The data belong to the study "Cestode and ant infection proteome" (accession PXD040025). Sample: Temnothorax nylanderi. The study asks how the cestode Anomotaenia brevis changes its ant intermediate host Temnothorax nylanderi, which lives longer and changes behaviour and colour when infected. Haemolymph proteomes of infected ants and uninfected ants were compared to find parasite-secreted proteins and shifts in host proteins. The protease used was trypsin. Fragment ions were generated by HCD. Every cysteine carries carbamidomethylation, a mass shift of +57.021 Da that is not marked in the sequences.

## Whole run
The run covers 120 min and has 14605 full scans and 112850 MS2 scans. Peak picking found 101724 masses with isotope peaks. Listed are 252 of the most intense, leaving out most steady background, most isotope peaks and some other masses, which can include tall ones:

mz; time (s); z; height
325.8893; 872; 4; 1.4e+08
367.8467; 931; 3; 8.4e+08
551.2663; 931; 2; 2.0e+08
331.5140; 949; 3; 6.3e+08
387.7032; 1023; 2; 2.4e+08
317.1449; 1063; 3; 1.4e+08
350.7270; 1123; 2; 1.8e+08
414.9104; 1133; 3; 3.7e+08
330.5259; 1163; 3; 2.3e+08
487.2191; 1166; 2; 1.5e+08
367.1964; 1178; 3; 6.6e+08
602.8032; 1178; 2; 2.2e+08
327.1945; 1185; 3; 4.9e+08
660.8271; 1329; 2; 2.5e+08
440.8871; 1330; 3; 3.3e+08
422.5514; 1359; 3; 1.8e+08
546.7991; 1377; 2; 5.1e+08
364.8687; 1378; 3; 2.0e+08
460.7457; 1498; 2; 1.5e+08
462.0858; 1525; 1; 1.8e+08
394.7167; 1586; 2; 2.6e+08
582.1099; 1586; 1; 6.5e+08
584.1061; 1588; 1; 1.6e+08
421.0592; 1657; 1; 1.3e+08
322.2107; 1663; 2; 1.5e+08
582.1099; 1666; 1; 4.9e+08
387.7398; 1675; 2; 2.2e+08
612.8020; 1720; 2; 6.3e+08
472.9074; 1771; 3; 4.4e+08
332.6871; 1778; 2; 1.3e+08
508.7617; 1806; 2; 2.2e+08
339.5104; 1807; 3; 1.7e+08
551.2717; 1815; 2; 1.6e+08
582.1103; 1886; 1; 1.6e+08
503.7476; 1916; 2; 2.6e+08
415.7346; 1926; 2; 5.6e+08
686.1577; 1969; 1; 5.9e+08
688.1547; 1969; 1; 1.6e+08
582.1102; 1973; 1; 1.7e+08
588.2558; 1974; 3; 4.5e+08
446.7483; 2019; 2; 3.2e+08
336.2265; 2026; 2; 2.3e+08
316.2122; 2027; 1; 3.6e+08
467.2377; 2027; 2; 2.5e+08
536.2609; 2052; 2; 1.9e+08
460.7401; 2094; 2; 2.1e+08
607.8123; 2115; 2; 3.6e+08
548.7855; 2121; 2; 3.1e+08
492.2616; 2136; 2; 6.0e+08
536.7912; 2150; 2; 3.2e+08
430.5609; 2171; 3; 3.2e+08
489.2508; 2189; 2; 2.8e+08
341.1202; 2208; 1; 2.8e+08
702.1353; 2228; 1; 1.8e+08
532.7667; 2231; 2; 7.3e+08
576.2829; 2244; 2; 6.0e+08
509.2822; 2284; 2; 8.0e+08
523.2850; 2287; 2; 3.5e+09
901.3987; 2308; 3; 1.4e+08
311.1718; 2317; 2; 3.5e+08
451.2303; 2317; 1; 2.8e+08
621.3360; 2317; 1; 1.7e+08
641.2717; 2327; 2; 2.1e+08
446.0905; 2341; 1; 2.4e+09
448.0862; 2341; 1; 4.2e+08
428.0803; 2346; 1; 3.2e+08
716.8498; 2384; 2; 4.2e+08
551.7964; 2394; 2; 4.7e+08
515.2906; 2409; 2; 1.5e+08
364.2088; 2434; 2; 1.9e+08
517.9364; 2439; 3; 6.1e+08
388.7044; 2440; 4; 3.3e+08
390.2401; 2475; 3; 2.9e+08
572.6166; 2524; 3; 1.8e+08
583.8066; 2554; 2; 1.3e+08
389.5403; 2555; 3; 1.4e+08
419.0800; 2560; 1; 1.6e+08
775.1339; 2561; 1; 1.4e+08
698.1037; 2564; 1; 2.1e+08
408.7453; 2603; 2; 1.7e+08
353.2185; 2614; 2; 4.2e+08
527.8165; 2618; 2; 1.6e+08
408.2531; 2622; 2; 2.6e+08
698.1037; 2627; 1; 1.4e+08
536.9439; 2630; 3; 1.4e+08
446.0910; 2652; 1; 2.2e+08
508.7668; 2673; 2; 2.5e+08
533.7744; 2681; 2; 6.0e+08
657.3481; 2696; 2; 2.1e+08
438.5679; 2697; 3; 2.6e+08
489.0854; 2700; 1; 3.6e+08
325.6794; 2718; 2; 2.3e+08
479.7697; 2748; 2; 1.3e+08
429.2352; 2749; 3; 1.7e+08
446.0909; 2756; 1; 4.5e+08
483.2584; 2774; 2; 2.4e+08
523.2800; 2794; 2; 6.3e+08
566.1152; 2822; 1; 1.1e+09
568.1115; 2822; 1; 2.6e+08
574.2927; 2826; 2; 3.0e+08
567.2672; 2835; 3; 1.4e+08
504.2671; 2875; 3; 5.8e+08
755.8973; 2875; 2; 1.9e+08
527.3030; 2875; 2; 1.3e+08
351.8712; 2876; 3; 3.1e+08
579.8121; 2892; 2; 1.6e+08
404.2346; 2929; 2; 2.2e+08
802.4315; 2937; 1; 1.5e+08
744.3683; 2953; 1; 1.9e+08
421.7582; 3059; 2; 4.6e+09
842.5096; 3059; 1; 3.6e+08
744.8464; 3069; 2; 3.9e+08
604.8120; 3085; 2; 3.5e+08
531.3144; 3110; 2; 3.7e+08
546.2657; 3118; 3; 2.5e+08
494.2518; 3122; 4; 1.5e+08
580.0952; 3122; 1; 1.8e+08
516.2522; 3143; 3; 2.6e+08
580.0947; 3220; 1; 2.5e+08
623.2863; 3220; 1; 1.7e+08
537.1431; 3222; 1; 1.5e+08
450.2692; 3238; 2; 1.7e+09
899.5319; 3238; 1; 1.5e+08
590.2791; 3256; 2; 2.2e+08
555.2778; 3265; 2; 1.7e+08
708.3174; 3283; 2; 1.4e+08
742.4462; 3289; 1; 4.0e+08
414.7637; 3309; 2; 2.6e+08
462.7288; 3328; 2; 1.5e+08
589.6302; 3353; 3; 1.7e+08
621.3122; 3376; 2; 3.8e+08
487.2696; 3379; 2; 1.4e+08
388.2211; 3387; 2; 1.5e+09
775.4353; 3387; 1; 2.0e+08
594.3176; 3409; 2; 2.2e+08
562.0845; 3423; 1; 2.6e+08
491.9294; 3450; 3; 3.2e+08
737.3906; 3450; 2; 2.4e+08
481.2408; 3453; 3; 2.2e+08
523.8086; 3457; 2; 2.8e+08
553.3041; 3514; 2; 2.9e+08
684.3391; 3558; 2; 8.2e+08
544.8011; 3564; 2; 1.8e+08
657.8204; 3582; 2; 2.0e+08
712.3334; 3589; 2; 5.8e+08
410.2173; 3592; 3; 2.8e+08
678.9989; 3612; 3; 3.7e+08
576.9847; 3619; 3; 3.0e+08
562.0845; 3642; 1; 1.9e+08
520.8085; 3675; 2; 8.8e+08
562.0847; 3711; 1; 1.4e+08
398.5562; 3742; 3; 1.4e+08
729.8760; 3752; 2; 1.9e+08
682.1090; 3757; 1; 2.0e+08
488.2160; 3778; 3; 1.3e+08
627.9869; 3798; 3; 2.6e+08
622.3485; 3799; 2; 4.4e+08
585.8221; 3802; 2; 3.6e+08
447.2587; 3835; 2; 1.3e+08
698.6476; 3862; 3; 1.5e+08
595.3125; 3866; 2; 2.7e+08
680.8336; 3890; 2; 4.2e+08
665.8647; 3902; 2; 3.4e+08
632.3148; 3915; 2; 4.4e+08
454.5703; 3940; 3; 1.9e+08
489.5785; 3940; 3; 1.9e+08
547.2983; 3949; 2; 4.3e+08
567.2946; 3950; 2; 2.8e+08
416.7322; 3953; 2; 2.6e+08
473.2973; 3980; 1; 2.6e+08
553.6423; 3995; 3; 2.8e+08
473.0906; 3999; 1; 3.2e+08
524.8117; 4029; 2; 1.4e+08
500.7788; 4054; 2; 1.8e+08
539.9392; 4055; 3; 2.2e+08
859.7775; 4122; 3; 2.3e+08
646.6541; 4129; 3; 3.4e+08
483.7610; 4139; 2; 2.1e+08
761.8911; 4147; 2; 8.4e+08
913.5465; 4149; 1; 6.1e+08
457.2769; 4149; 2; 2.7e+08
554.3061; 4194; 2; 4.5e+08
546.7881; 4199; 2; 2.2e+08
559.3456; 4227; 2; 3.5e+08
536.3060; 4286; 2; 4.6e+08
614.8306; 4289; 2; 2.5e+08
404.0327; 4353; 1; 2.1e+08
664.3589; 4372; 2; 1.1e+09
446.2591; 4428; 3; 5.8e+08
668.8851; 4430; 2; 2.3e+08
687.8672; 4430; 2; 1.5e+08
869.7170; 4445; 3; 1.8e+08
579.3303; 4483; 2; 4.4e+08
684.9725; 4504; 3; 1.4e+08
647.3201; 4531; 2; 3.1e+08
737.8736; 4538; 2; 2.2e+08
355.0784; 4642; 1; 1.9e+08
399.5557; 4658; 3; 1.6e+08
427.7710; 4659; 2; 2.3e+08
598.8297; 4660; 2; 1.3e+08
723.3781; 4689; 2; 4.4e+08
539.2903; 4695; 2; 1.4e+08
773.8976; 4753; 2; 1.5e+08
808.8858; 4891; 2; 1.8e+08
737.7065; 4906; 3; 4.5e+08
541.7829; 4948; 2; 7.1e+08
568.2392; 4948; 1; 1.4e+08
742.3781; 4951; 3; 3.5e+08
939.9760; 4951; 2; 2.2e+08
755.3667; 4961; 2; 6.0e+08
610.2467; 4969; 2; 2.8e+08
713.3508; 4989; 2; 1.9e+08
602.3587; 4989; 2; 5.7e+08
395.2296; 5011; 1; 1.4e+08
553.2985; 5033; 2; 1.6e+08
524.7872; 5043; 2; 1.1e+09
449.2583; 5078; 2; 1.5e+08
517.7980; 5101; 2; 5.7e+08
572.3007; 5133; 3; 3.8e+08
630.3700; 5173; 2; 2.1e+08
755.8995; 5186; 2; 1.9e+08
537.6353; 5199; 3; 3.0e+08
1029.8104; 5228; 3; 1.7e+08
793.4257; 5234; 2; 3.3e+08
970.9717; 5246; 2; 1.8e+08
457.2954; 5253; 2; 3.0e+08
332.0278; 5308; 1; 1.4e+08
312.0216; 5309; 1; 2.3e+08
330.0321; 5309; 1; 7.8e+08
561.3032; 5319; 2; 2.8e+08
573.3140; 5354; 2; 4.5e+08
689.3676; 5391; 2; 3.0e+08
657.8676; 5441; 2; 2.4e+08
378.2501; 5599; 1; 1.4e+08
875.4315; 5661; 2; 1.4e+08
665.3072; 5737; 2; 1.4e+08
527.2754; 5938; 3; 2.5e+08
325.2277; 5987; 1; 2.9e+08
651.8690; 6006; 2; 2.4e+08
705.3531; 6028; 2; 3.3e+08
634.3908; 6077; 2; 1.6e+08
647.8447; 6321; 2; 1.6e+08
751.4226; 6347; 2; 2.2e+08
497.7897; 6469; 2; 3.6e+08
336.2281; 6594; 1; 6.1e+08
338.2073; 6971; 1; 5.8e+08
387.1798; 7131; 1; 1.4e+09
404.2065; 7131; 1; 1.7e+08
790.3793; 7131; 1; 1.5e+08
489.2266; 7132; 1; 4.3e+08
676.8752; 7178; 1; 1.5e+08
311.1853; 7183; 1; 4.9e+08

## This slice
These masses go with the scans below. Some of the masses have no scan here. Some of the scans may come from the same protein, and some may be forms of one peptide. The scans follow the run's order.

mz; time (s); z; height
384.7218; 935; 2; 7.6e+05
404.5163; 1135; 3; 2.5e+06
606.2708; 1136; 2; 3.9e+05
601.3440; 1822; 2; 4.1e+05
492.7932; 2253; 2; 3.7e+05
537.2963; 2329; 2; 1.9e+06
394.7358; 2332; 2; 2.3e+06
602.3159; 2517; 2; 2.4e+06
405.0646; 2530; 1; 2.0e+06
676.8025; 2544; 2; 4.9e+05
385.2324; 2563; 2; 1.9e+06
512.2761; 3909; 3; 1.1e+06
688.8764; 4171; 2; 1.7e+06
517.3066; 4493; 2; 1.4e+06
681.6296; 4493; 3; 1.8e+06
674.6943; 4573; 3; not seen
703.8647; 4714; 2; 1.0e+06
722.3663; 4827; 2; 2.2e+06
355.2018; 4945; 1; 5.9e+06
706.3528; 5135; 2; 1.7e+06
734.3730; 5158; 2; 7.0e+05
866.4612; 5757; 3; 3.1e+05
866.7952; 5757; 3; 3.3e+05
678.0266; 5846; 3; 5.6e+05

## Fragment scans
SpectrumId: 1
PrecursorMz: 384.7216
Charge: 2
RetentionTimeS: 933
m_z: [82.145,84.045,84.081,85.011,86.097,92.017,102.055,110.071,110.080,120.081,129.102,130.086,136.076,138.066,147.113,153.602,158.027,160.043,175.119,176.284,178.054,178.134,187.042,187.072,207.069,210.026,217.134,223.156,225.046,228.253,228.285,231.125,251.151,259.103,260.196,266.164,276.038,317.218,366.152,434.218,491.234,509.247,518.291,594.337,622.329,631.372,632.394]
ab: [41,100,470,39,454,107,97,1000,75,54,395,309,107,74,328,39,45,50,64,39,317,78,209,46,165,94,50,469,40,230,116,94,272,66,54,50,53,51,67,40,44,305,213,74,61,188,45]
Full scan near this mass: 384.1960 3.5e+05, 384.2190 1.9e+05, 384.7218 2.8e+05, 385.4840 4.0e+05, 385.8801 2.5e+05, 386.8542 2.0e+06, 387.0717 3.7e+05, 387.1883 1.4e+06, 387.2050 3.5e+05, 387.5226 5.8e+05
Explained peaks:
m/z 147.113: y1 +K
m/z 260.196: y2 +L
m/z 317.218: y3 +G
m/z 518.291: y5 +SN
m/z 631.372: y6 +I
m/z 251.151: b2 +HI
m/z 509.247: b5 +SNG
m/z 622.329: b6 +L
m/z 129.102: y1-H2O
m/z 130.086: y1-NH3
m/z 434.218: b4-H2O
m/z 491.234: b5-H2O
m/z 223.156: a2
m/z 594.337: a6
m/z 259.103: SNG internal
m/z 84.081: imm. K-NH3
m/z 86.097: imm. L/I
m/z 110.071: imm. H
Plausible peptides:
#1 HISNGLK	near certain
From: Enolase-phosphatase E1 (DBV15_09236, A0A4S2KQX2, Temnothorax longispinosus)

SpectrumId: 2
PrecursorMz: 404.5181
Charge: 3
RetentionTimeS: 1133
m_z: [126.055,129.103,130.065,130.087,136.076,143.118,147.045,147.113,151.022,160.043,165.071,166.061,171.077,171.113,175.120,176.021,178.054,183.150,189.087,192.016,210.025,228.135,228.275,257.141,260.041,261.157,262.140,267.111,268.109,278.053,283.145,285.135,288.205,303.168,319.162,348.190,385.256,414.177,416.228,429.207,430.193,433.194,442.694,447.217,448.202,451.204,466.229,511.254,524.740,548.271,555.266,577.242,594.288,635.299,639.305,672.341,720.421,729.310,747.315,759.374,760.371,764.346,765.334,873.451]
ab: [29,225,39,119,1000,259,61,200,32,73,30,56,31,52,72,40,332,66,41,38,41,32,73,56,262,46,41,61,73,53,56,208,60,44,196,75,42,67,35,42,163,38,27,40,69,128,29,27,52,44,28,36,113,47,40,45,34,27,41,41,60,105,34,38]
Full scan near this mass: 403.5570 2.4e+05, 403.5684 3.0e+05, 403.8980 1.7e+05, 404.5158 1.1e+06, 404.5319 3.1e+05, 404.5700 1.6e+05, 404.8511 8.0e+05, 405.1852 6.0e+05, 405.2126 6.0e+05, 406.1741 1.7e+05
Explained peaks:
m/z 147.113: y1 +K
m/z 262.140: y2 +D
m/z 319.162: y3 +G
m/z 447.217: y4 +Q
m/z 548.271: y5 +T
m/z 635.299: y6 +S
m/z 764.346: y7 +E
m/z 451.204: y8++ +H
m/z 524.740: y9++ +F
m/z 448.202: b3 +YFH
m/z 577.242: b4 +E
m/z 129.103: y1-H2O
m/z 130.087: y1-NH3
m/z 429.207: y4-H2O
m/z 442.694: y8-NH3++
m/z 430.193: b3-H2O
m/z 747.315: b6-H2O
m/z 283.145: a2
m/z 171.077: ST-H2O internal
m/z 189.087: ST internal
m/z 257.141: FH-CO internal
m/z 267.111: HE internal
m/z 285.135: FH internal
m/z 414.177: FHE internal
m/z 136.076: imm. Y
Plausible peptides:
#1 YFHESTQGDK	near certain
From: Enolase-phosphatase E1 (DBV15_09236, A0A4S2KQX2, Temnothorax longispinosus)

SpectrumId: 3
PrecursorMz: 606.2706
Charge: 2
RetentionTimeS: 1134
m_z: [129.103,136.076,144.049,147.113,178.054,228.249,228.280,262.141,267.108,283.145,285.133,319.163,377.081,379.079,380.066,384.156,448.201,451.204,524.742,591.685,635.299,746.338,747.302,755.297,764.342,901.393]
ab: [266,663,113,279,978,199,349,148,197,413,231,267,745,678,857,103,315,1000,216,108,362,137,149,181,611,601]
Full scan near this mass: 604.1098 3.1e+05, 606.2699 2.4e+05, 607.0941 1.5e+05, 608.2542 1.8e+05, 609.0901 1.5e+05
The same neutral mass as scan 2, in a different charge state and at about the same time. Shared peaks include scan 2's b3, y1, y2, y3, y6, y7, y8++ and y9++.
Explained peaks:
m/z 147.113: y1 +K
m/z 262.141: y2 +D
m/z 319.163: y3 +G
m/z 635.299: y6 +STQ
m/z 764.342: y7 +E
m/z 901.393: y8 +H
m/z 451.204: y8++
m/z 524.742: y9++ +F
m/z 448.201: b3 +YFH
m/z 129.103: y1-H2O
m/z 746.338: y7-H2O
m/z 747.302: b6-H2O
m/z 283.145: a2
m/z 267.108: HE internal
m/z 285.133: FH internal
m/z 136.076: imm. Y
Plausible peptides:
#1 YFHESTQGDK	near certain
From: Enolase-phosphatase E1 (DBV15_09236, A0A4S2KQX2, Temnothorax longispinosus)

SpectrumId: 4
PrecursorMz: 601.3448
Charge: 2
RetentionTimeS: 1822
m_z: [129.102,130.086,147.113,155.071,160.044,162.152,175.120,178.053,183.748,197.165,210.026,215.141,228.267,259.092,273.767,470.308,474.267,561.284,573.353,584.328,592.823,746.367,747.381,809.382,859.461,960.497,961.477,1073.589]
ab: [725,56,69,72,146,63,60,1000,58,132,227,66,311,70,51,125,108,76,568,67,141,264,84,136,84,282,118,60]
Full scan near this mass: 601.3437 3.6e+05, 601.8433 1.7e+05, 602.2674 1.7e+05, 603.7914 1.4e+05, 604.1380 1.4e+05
Explained peaks:
m/z 147.113: y1 +K
m/z 561.284: y5
m/z 746.367: y7 +GQ
m/z 859.461: y8 +I
m/z 960.497: y9 +T
m/z 1073.589: y10 +I
m/z 129.102: y1-H2O
m/z 130.086: y1-NH3
m/z 592.823: precursor-NH3++
Plausible peptides:
#1 KITIGQSPTEK	near certain
From: Enolase-phosphatase E1 (DBV15_09236, A0A4S2KQX2, Temnothorax longispinosus)

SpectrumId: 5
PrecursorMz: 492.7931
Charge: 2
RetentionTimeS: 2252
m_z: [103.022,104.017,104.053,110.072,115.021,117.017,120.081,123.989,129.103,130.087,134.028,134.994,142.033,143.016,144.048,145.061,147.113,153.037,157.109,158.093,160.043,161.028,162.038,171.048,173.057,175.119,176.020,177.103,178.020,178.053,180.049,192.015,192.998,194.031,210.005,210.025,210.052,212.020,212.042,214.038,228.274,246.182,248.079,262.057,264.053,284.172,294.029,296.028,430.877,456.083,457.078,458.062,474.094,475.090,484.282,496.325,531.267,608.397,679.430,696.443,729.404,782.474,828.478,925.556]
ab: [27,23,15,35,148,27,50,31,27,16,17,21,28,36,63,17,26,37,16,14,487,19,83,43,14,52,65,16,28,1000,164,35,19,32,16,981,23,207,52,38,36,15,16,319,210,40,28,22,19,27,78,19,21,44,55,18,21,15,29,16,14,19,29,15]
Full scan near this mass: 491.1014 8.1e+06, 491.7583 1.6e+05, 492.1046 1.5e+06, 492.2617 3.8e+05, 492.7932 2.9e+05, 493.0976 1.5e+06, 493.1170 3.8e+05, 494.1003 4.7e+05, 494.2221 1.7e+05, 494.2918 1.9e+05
Explained peaks:
m/z 175.119: y1 +R
m/z 531.267: y5
m/z 729.404: y7 +VV
m/z 828.478: y8 +V
m/z 608.397: b6
m/z 679.430: b7 +A
m/z 157.109: y1-H2O
m/z 158.093: y1-NH3
m/z 484.282: precursor-NH3++
m/z 104.053: imm. M
Plausible peptides:
#1 RVVVPGAMR	very likely
From: Large ribosomal subunit protein uL13 (LOC112464517, A0A6J1QX93, Temnothorax curvispinosus)

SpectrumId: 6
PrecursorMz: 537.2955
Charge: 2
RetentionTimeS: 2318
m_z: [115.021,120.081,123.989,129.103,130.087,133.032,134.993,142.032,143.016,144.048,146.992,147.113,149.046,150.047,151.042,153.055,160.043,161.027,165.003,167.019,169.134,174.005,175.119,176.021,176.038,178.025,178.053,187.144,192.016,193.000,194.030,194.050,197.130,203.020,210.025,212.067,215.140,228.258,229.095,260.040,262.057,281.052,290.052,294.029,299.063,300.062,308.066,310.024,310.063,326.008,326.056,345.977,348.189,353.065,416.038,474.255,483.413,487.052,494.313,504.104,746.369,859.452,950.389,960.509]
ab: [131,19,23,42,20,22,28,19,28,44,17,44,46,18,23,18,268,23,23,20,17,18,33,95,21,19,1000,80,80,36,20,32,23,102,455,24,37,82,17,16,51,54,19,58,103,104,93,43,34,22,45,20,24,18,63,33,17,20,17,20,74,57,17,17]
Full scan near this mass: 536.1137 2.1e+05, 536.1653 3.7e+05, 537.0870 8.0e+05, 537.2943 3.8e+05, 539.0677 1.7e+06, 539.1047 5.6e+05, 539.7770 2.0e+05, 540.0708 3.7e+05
Against scan 4, the neutral mass is about 128.10 Da lighter. The peaks in common include scan 4's y1, y7, y8 and y9.
Explained peaks:
m/z 147.113: y1 +K
m/z 474.255: y4 +PTE
m/z 746.369: y7 +GQS
m/z 859.452: y8 +I
m/z 960.509: y9 +T
m/z 215.140: b2 +IT
m/z 129.103: y1-H2O
m/z 130.087: y1-NH3
m/z 197.130: b2-H2O
m/z 187.144: a2
Plausible peptides:
#1 ITIGQSPTEK	likely
From: Enolase-phosphatase E1 (DBV15_09236, A0A4S2KQX2, Temnothorax longispinosus), if the peptide is right

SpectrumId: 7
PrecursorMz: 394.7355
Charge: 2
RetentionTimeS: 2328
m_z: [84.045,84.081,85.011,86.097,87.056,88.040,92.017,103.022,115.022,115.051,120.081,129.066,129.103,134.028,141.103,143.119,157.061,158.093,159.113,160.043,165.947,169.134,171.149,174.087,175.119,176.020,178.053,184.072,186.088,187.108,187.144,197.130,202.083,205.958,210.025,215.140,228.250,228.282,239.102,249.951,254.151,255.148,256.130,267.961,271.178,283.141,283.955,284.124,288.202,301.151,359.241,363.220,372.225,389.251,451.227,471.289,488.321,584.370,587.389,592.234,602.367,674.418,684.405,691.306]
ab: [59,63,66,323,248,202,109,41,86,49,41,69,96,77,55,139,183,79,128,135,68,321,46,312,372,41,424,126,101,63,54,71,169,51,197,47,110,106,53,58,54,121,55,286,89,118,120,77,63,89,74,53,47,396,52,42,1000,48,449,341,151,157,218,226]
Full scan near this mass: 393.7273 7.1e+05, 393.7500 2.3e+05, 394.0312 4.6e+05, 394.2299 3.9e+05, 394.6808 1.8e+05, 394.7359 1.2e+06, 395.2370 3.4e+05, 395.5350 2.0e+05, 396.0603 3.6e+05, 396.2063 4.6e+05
Explained peaks:
m/z 175.119: y1 +R
m/z 288.202: y2 +L
m/z 389.251: y3 +T
m/z 488.321: y4 +V
m/z 587.389: y5 +V
m/z 674.418: y6 +S
m/z 202.083: b2 +NS
m/z 301.151: b3 +V
m/z 158.093: y1-NH3
m/z 271.178: y2-NH3
m/z 372.225: y3-NH3
m/z 471.289: y4-NH3
m/z 184.072: b2-H2O
m/z 283.141: b3-H2O
m/z 284.124: b3-NH3
m/z 87.056: a1
m/z 174.087: a2
m/z 159.113: SV-CO internal
m/z 187.108: SV internal
m/z 187.144: TL-CO internal
m/z 197.130: TL-H2O internal
m/z 215.140: TL internal
m/z 86.097: imm. L/I
Plausible peptides:
#1 NSVVTLR	near certain
From: Enolase-phosphatase E1 (DBV15_09236, A0A4S2KQX2, Temnothorax longispinosus)

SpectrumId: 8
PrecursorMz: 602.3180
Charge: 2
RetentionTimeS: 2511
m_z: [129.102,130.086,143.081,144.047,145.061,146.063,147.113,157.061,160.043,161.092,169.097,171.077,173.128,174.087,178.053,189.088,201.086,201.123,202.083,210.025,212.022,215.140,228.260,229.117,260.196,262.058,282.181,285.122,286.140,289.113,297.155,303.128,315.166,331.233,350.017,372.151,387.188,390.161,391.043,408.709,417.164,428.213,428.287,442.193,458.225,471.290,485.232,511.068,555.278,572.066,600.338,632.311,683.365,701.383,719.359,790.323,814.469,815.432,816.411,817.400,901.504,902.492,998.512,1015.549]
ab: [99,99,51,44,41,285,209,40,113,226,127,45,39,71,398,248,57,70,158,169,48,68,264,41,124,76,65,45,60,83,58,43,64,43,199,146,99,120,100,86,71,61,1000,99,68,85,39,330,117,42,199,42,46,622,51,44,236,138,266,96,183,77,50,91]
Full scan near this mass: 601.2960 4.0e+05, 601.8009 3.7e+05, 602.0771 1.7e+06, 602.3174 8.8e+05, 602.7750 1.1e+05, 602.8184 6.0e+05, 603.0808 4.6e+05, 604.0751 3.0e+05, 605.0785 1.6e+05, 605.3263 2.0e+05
Explained peaks:
m/z 147.113: y1 +K
m/z 260.196: y2 +I
m/z 331.233: y3 +A
m/z 428.287: y4 +P
m/z 600.338: y6 +GD
m/z 701.383: y7 +T
m/z 814.469: y8 +L
m/z 901.504: y9 +S
m/z 1015.549: y10 +N
m/z 189.088: b2 +TS
m/z 303.128: b3 +N
m/z 390.161: b4 +S
m/z 129.102: y1-H2O
m/z 130.086: y1-NH3
m/z 683.365: y7-H2O
m/z 998.512: y10-NH3
m/z 171.077: b2-H2O
m/z 285.122: b3-H2O
m/z 372.151: b4-H2O
m/z 485.232: b5-H2O
m/z 161.092: a2
m/z 169.097: PA internal
m/z 173.128: SL-CO internal
m/z 174.087: SN-CO internal
m/z 201.123: SL internal
m/z 202.083: SN internal
m/z 215.140: LT internal
m/z 282.181: PAI internal
m/z 289.113: SNS internal
m/z 297.155: NSL-H2O internal
m/z 315.166: NSL internal
m/z 387.188: LTGD internal
Plausible peptides:
#1 TSNSLTGDPAIK	near certain
From: Enolase-phosphatase E1 (DBV15_09236, A0A4S2KQX2, Temnothorax longispinosus)

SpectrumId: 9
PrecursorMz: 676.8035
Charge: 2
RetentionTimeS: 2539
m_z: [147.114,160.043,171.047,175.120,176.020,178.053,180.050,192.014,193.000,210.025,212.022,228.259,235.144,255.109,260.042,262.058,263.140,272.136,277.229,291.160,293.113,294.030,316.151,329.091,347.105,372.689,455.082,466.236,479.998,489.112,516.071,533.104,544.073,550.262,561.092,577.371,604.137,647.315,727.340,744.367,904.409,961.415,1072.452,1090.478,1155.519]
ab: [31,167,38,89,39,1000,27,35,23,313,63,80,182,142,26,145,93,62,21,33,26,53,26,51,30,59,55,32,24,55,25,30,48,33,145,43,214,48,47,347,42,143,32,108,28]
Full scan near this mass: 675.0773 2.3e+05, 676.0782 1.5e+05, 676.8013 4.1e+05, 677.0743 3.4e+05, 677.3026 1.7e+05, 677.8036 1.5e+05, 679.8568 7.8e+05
Explained peaks:
m/z 175.120: y1 +R
m/z 550.262: y4 +PYD
m/z 647.315: y5 +P
m/z 744.367: y6 +P
m/z 372.689: y6++
m/z 904.409: y7 +C
m/z 961.415: y8 +G
m/z 1090.478: y9 +E
m/z 263.140: b2 +VY
m/z 272.136: y2-H2O
m/z 727.340: y6-NH3
m/z 1072.452: y9-H2O
m/z 235.144: a2
m/z 329.091: EGC-H2O internal
m/z 347.105: EGC internal
Plausible peptides:
#1 VYEGCPPPYDR	near certain
From: Large ribosomal subunit protein uL13 (LOC112464517, A0A6J1QX93, Temnothorax curvispinosus)

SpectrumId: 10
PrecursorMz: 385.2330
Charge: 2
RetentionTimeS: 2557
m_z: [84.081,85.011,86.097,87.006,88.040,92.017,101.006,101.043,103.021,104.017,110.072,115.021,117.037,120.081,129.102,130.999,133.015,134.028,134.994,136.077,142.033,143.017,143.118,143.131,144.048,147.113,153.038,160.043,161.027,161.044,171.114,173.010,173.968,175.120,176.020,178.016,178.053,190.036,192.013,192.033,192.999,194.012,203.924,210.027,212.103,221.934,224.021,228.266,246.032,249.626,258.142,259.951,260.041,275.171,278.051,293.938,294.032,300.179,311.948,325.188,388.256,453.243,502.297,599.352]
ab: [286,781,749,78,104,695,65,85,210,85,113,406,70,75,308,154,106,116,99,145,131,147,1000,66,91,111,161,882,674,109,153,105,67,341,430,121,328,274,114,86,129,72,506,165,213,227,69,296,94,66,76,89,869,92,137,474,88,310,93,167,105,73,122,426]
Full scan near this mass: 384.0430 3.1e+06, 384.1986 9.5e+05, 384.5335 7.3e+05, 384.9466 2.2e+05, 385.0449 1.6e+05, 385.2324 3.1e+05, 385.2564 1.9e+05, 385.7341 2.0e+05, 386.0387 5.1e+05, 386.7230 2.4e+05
Explained peaks:
m/z 147.113: y1 +K
m/z 275.171: y2 +Q
m/z 388.256: y3 +L
m/z 502.297: y4 +N
m/z 599.352: y5 +P
m/z 300.179: y5++
m/z 171.114: b2 +GL
m/z 129.102: y1-H2O
m/z 258.142: y2-NH3
m/z 143.118: a2
m/z 325.188: LPN internal
m/z 453.243: PNLQ internal
m/z 84.081: imm. K-NH3
m/z 86.097: imm. L/I
Plausible peptides:
#1 GLPNLQK	likely
From: Enolase-phosphatase E1 (DBV15_09236, A0A4S2KQX2, Temnothorax longispinosus), if the peptide is right

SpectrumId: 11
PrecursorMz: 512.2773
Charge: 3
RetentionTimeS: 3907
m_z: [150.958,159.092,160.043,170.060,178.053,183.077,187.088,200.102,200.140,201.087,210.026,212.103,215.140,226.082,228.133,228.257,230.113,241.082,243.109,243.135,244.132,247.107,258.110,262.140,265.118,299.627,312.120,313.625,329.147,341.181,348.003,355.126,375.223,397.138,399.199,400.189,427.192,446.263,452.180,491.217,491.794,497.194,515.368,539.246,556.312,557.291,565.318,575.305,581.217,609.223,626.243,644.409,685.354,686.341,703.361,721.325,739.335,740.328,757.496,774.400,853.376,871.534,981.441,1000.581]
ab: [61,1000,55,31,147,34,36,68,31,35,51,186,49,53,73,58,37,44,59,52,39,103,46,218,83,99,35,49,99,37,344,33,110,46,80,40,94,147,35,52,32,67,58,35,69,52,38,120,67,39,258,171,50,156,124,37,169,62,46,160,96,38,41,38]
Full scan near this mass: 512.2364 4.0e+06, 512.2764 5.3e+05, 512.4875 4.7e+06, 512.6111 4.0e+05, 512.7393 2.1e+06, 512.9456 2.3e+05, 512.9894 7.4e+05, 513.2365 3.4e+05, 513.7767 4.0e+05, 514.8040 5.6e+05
Explained peaks:
m/z 515.368: y4
m/z 644.409: y5 +E
m/z 757.496: y6 +I
m/z 871.534: y7 +N
m/z 1000.581: y8 +E
m/z 565.318: y9++ +E
m/z 491.794: y8-H2O++
m/z 556.312: y9-H2O++
m/z 686.341: b11-NH3++
m/z 265.118: a2
Plausible peptides:
#1 EYIEENIELVRK	very likely
From: Enolase-phosphatase E1 (DBV15_09236, A0A4S2KQX2, Temnothorax longispinosus)

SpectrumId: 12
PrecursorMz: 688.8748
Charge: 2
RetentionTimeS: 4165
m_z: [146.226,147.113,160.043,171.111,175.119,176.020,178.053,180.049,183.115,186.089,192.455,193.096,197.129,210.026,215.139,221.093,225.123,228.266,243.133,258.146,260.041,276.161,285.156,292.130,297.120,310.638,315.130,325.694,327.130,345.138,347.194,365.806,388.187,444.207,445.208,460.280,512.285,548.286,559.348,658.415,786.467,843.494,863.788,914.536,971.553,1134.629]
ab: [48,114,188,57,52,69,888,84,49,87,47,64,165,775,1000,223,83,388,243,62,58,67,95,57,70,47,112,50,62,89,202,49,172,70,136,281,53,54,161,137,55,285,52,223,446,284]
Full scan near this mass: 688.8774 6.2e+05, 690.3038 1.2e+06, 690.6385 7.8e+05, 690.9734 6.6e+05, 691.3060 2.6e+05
Explained peaks:
m/z 147.113: y1 +K
m/z 347.194: y3 +AE
m/z 460.280: y4 +L
m/z 559.348: y5 +V
m/z 658.415: y6 +V
m/z 786.467: y7 +Q
m/z 843.494: y8 +G
m/z 914.536: y9 +A
m/z 971.553: y10 +G
m/z 1134.629: y11 +Y
m/z 243.133: b2 +EI
m/z 258.146: y2-H2O
m/z 225.123: b2-H2O
m/z 388.187: b3-H2O
m/z 445.208: b4-H2O
m/z 215.139: a2
m/z 186.089: GQ internal
m/z 193.096: YG-CO internal
m/z 221.093: YG internal
m/z 285.156: GQV internal
m/z 292.130: YGA internal
Plausible peptides:
#1 EIYGAGQVVLAEK	near certain
From: Enolase-phosphatase E1 (DBV15_09236, A0A4S2KQX2, Temnothorax longispinosus)

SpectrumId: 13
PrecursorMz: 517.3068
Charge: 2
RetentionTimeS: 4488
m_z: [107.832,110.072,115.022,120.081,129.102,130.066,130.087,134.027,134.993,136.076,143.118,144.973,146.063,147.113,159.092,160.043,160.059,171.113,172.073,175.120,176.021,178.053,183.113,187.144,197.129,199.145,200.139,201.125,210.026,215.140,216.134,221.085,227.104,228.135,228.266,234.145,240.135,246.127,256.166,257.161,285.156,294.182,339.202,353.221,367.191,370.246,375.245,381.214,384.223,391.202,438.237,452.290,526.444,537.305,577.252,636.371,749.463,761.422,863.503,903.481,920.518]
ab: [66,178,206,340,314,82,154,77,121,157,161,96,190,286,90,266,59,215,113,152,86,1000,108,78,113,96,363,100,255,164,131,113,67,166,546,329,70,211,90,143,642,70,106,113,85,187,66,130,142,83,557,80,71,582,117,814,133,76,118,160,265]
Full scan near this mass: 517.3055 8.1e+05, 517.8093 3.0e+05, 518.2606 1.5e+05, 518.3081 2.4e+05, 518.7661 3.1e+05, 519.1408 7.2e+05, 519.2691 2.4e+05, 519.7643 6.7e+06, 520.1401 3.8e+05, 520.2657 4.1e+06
Explained peaks:
m/z 147.113: y1 +K
m/z 234.145: y2 +S
m/z 381.214: y3 +F
m/z 438.237: y4 +G
m/z 537.305: y5 +V
m/z 636.371: y6 +V
m/z 749.463: y7 +I
m/z 863.503: y8 +N
m/z 920.518: y9 +G
m/z 171.113: b2 +LG
m/z 285.156: b3 +N
m/z 129.102: y1-H2O
m/z 130.087: y1-NH3
m/z 216.134: y2-H2O
m/z 143.118: a2
m/z 257.161: a3
m/z 172.073: GN internal
m/z 199.145: VV internal
m/z 200.139: NI-CO internal
m/z 228.135: NI internal
m/z 256.166: VVG internal
m/z 384.223: GNIV internal
m/z 120.081: imm. F
Plausible peptides:
#1 LGNIVVGFSK	near certain
From: Enolase-phosphatase E1 (DBV15_09236, A0A4S2KQX2, Temnothorax longispinosus)

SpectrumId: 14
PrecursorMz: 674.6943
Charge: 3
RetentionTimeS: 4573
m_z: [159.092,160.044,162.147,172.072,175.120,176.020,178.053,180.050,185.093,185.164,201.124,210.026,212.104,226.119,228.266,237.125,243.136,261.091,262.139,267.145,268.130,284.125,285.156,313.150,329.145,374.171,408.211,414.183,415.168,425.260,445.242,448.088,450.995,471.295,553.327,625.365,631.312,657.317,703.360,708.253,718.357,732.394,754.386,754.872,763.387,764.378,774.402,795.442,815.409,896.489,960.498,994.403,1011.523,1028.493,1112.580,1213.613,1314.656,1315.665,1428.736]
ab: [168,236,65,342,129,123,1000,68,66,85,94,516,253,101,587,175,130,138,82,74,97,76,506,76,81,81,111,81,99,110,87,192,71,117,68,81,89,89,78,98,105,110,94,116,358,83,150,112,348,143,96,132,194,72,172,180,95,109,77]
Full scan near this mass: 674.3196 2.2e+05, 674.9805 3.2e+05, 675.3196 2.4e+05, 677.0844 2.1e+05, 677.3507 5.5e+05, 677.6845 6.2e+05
Explained peaks:
m/z 175.120: y1 +R
m/z 425.260: y3 +HI
m/z 553.327: y4 +Q
m/z 795.442: y6 +EL
m/z 896.489: y7 +T
m/z 1011.523: y8 +D
m/z 1112.580: y9 +T
m/z 1213.613: y10 +T
m/z 1314.656: y11 +T
m/z 1428.736: y12 +N
m/z 763.387: y13++ +P
m/z 172.072: b2 +NG
m/z 285.156: b3 +L
m/z 754.386: y13-H2O++
m/z 754.872: y13-NH3++
m/z 267.145: b3-H2O
m/z 268.130: b3-NH3
m/z 313.150: PNT internal
m/z 1315.665: y11 iso1
Plausible peptides:
#1 NGLLVPNTTTDTELQHIR	near certain
From: Eukaryotic translation initiation factor 6 (LOC112461845, A0A6J1QPW9, Temnothorax curvispinosus)

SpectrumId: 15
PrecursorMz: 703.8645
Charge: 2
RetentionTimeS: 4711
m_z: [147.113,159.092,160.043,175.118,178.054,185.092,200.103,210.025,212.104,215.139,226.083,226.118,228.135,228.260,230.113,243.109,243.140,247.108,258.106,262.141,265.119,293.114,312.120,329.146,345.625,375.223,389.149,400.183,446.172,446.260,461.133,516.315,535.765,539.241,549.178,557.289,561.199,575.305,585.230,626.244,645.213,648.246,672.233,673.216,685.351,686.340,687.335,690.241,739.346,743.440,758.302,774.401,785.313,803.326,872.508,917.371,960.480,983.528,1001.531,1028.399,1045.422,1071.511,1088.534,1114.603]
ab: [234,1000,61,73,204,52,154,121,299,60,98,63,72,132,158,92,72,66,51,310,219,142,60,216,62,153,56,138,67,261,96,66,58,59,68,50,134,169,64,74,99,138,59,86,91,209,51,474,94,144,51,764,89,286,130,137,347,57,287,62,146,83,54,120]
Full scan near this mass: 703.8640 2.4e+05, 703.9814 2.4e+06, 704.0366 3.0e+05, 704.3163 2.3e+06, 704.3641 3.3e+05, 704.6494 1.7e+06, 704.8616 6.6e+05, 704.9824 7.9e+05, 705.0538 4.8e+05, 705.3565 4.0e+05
Explained peaks:
m/z 175.118: y1 +R
m/z 516.315: y4 +ELV
m/z 743.440: y6 +NI
m/z 1001.531: y8 +EE
m/z 1114.603: y9 +I
m/z 293.114: b2 +EY
m/z 983.528: y8-H2O
m/z 265.119: a2
Plausible peptides:
#1 EYIEENIELVR	very likely
From: Enolase-phosphatase E1 (DBV15_09236, A0A4S2KQX2, Temnothorax longispinosus)

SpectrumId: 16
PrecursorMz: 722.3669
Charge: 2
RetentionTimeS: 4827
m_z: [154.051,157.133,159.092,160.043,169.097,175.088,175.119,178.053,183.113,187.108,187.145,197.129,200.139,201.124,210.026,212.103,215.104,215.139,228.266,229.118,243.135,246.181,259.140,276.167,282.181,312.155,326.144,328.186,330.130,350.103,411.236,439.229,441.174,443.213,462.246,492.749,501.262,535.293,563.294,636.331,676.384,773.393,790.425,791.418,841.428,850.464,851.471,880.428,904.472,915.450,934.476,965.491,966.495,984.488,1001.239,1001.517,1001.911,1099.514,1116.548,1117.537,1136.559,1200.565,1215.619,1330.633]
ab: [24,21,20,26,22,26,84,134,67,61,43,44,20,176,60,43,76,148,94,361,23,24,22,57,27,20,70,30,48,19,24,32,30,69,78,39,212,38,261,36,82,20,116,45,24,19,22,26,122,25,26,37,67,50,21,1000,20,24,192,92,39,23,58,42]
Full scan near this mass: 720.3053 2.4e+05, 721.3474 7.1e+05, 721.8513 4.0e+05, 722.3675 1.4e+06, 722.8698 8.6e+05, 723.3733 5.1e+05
Explained peaks:
m/z 175.119: y1 +R
m/z 276.167: y2 +T
m/z 462.246: y3 +W
m/z 563.294: y4 +T
m/z 676.384: y5 +I
m/z 790.425: y6 +N
m/z 904.472: y7 +N
m/z 1001.517: y8 +P
m/z 501.262: y8++
m/z 1116.548: y9 +D
m/z 1215.619: y10 +V
m/z 1330.633: y11 +D
m/z 229.118: b2 +LD
m/z 328.186: b3 +V
m/z 443.213: b4 +D
m/z 259.140: y2-NH3
m/z 773.393: y6-NH3
m/z 984.488: y8-NH3
m/z 492.749: y8-NH3++
m/z 1099.514: y9-NH3
m/z 201.124: a2
m/z 187.108: DV-CO internal
m/z 187.145: IT-CO internal
m/z 197.129: IT-H2O internal
m/z 212.103: PN internal
m/z 215.104: DV internal
m/z 215.139: IT internal
m/z 312.155: VDP internal
m/z 326.144: PNN internal
m/z 330.130: DVD internal
m/z 439.229: PNNI internal
m/z 441.174: DPNN internal
m/z 159.092: imm. W
Plausible peptides:
#1 LDVDPNNITWTR	near certain
From: Enolase-phosphatase E1 (DBV15_09236, A0A4S2KQX2, Temnothorax longispinosus)

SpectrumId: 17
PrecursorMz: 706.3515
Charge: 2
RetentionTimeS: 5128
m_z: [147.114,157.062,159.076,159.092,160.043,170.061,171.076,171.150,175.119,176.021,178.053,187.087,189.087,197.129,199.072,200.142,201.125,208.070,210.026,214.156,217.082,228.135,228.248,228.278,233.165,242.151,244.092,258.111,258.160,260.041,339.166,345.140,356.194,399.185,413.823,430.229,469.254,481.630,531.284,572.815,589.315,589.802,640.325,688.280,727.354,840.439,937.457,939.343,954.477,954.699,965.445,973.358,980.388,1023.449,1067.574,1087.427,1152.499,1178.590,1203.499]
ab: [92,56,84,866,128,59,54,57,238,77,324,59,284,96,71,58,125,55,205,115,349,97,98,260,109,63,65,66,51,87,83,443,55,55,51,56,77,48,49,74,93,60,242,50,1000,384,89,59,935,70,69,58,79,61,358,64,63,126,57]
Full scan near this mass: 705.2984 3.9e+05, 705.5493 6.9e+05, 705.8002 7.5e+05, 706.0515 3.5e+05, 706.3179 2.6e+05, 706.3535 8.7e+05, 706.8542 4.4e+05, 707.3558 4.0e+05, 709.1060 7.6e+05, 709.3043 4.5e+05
Explained peaks:
m/z 175.119: y1 +R
m/z 469.254: y3 +FF
m/z 640.325: y5 +GN
m/z 727.354: y6 +S
m/z 840.439: y7 +I
m/z 954.477: y8 +N
m/z 1067.574: y9 +L
m/z 217.082: b2 +SE
m/z 345.140: b3 +Q
m/z 937.457: y8-NH3
m/z 1178.590: y10-NH3
m/z 589.315: y10-H2O++
m/z 589.802: y10-NH3++
m/z 199.072: b2-H2O
m/z 189.087: a2
m/z 201.125: IS internal
m/z 214.156: QL-CO internal
m/z 228.135: LN internal
m/z 242.151: QL internal
m/z 258.111: EQ internal
m/z 356.194: QLN internal
Plausible peptides:
#1 SEQLNISGNFFR	near certain
From: Large ribosomal subunit protein uL13 (LOC112464517, A0A6J1QX93, Temnothorax curvispinosus)

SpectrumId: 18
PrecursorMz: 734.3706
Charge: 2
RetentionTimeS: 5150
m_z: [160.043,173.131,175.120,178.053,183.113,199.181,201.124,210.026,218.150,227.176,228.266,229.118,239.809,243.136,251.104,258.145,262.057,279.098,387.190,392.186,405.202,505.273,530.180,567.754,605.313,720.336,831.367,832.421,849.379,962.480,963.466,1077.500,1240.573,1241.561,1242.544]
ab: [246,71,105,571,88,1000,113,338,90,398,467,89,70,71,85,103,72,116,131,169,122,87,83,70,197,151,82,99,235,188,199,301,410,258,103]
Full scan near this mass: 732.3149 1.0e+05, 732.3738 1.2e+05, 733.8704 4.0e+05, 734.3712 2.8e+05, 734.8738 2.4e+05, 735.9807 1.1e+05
Explained peaks:
m/z 405.202: y3 +EEK
m/z 605.313: y5 +SI
m/z 720.336: y6 +D
m/z 849.379: y7 +E
m/z 962.480: y8 +L
m/z 1077.500: y9 +D
m/z 1240.573: y10 +Y
m/z 227.176: b2 +LL
m/z 505.273: b4 +YD
m/z 258.145: y2-H2O
m/z 387.190: y3-H2O
m/z 831.367: y7-H2O
m/z 199.181: a2
m/z 183.113: SI-H2O internal
m/z 201.124: SI internal
m/z 229.118: DL internal
m/z 243.136: LE internal
m/z 251.104: YD-CO internal
m/z 279.098: YD internal
m/z 392.186: LYD internal
Plausible peptides:
#1 LLYDLEDSIEEK selected as M+1	near certain
From: Enolase-phosphatase E1 (DBV15_09236, A0A4S2KQX2, Temnothorax longispinosus)

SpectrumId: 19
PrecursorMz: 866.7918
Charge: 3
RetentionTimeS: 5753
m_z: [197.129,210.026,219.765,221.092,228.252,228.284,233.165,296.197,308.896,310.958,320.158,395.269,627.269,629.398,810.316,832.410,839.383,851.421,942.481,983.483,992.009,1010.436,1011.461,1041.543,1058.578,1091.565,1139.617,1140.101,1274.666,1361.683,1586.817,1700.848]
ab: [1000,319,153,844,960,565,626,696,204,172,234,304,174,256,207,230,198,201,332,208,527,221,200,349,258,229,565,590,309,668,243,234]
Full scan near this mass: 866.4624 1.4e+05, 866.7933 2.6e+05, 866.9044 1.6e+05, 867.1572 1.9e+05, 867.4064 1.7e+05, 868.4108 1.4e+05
Explained peaks:
m/z 629.398: y5
m/z 1058.578: y9
m/z 1274.666: y11 +TD
m/z 1361.683: y12 +S
m/z 942.481: y17++
m/z 992.009: y18++ +V
m/z 1139.617: y21++ +PVV
m/z 221.092: b2 +YG
m/z 320.158: b3 +V
m/z 1041.543: b20++
m/z 983.483: y18-NH3++
m/z 296.197: VPV internal
m/z 395.269: VPVV internal
Plausible peptides:
#1 YGVPVVVAINSHSTDTQAELELVR selected as M+1	very likely
From: Enolase-phosphatase E1 (DBV15_09236, A0A4S2KQX2, Temnothorax longispinosus)

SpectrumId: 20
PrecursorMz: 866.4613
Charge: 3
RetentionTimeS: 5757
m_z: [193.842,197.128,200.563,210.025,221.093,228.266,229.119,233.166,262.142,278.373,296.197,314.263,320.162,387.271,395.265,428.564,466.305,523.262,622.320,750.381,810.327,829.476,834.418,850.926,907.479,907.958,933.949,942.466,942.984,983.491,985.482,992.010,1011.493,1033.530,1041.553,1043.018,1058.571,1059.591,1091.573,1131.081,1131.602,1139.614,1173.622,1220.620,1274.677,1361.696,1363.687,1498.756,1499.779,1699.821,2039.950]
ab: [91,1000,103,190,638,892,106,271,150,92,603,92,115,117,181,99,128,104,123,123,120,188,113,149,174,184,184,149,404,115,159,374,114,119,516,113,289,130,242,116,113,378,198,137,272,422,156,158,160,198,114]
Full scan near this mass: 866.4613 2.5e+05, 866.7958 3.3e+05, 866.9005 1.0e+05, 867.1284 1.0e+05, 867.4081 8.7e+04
Explained peaks:
m/z 387.271: y3 +LVR
m/z 829.476: y7
m/z 1058.571: y9 +TQ
m/z 1173.622: y10 +D
m/z 1274.677: y11 +T
m/z 1361.696: y12 +S
m/z 1498.756: y13 +H
m/z 1699.821: y15 +NS
m/z 942.466: y17++ +AI
m/z 992.010: y18++ +V
m/z 1041.553: y19++ +V
m/z 1139.614: y21++ +PV
m/z 221.093: b2 +YG
m/z 320.162: b3 +V
m/z 933.949: y17-NH3++
m/z 983.491: y18-NH3++
m/z 1131.081: y21-NH3++
m/z 296.197: VPV internal
m/z 395.265: VPVV internal
m/z 466.305: PVVVA internal
Plausible peptides:
#1 YGVPVVVAINSHSTDTQAELELVR	near certain
From: Enolase-phosphatase E1 (DBV15_09236, A0A4S2KQX2, Temnothorax longispinosus)

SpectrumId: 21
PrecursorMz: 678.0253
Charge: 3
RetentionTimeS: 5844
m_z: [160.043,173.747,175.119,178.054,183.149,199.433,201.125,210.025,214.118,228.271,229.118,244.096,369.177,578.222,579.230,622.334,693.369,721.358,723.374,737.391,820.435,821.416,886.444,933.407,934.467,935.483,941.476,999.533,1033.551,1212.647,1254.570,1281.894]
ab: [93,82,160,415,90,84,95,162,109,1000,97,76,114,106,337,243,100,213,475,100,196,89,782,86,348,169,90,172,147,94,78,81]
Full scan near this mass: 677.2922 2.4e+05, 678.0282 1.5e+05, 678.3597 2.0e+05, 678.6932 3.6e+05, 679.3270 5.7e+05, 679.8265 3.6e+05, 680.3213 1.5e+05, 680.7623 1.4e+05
Explained peaks:
m/z 175.119: y1 +R
m/z 622.334: y5
m/z 723.374: y6 +T
m/z 886.444: y7 +Y
m/z 999.533: y8 +I
m/z 1212.647: y10 +NV
m/z 721.358: b6
m/z 820.435: b7 +V
m/z 934.467: b8 +N
m/z 1033.551: b9 +V
m/z 693.369: a6
m/z 214.118: VN internal
Plausible peptides:
#1 INHENLVNVIYTSVNFR	near certain
From: Uncharacterized protein (DBV15_11980, A0A4S2K6A8, Temnothorax longispinosus)

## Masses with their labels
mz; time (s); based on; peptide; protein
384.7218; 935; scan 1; HISNGLK; Enolase-phosphatase E1 (A0A4S2KQX2)
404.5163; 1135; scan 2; YFHESTQGDK; Enolase-phosphatase E1 (A0A4S2KQX2)
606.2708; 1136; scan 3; YFHESTQGDK; Enolase-phosphatase E1 (A0A4S2KQX2)
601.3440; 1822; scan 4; KITIGQSPTEK; Enolase-phosphatase E1 (A0A4S2KQX2)
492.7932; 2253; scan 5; RVVVPGAMR; Large ribosomal subunit protein uL13 (A0A6J1QX93)
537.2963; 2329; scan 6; ITIGQSPTEK (uncertain); Enolase-phosphatase E1 (A0A4S2KQX2), if the peptide is right
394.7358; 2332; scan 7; NSVVTLR; Enolase-phosphatase E1 (A0A4S2KQX2)
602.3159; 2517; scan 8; TSNSLTGDPAIK; Enolase-phosphatase E1 (A0A4S2KQX2)
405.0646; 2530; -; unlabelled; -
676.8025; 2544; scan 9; VYEGCPPPYDR; Large ribosomal subunit protein uL13 (A0A6J1QX93)
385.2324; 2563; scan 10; GLPNLQK (uncertain); Enolase-phosphatase E1 (A0A4S2KQX2), if the peptide is right
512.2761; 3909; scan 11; EYIEENIELVRK; Enolase-phosphatase E1 (A0A4S2KQX2)
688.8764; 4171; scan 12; EIYGAGQVVLAEK; Enolase-phosphatase E1 (A0A4S2KQX2)
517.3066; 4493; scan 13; LGNIVVGFSK; Enolase-phosphatase E1 (A0A4S2KQX2)
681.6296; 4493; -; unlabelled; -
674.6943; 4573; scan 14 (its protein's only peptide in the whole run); NGLLVPNTTTDTELQHIR; Eukaryotic translation initiation factor 6 (A0A6J1QPW9) (rests on one peptide)
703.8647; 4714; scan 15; EYIEENIELVR; Enolase-phosphatase E1 (A0A4S2KQX2)
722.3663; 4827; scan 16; LDVDPNNITWTR; Enolase-phosphatase E1 (A0A4S2KQX2)
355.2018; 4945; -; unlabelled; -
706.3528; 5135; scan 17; SEQLNISGNFFR; Large ribosomal subunit protein uL13 (A0A6J1QX93)
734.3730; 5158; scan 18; LLYDLEDSIEEK selected as M+1; Enolase-phosphatase E1 (A0A4S2KQX2)
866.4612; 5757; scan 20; YGVPVVVAINSHSTDTQAELELVR; Enolase-phosphatase E1 (A0A4S2KQX2)
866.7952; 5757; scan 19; YGVPVVVAINSHSTDTQAELELVR selected as M+1; Enolase-phosphatase E1 (A0A4S2KQX2)
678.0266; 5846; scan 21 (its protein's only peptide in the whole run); INHENLVNVIYTSVNFR; Uncharacterized protein (A0A4S2K6A8) (rests on one peptide)

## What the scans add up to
- Scans 1, 2, 3, 4, 7, 8, 11, 12, 13, 15, 16, 18, 19 and 20: 12 peptides of Enolase-phosphatase E1 (DBV15_09236, A0A4S2KQX2, Temnothorax longispinosus). These scans cover residues 385-391, 445-454, 502-513, 524-534, 567-576, 703-714, 722-752, 795-806, 813-825 and 848-859 of its 2514 residues. Scans 6 and 10 may belong here too.
- Scans 5, 9 and 17: 3 peptides of Large ribosomal subunit protein uL13 (LOC112464517, A0A6J1QX93, Temnothorax curvispinosus). These scans cover residues 40-51, 106-116 and 119-127 of its 204 residues.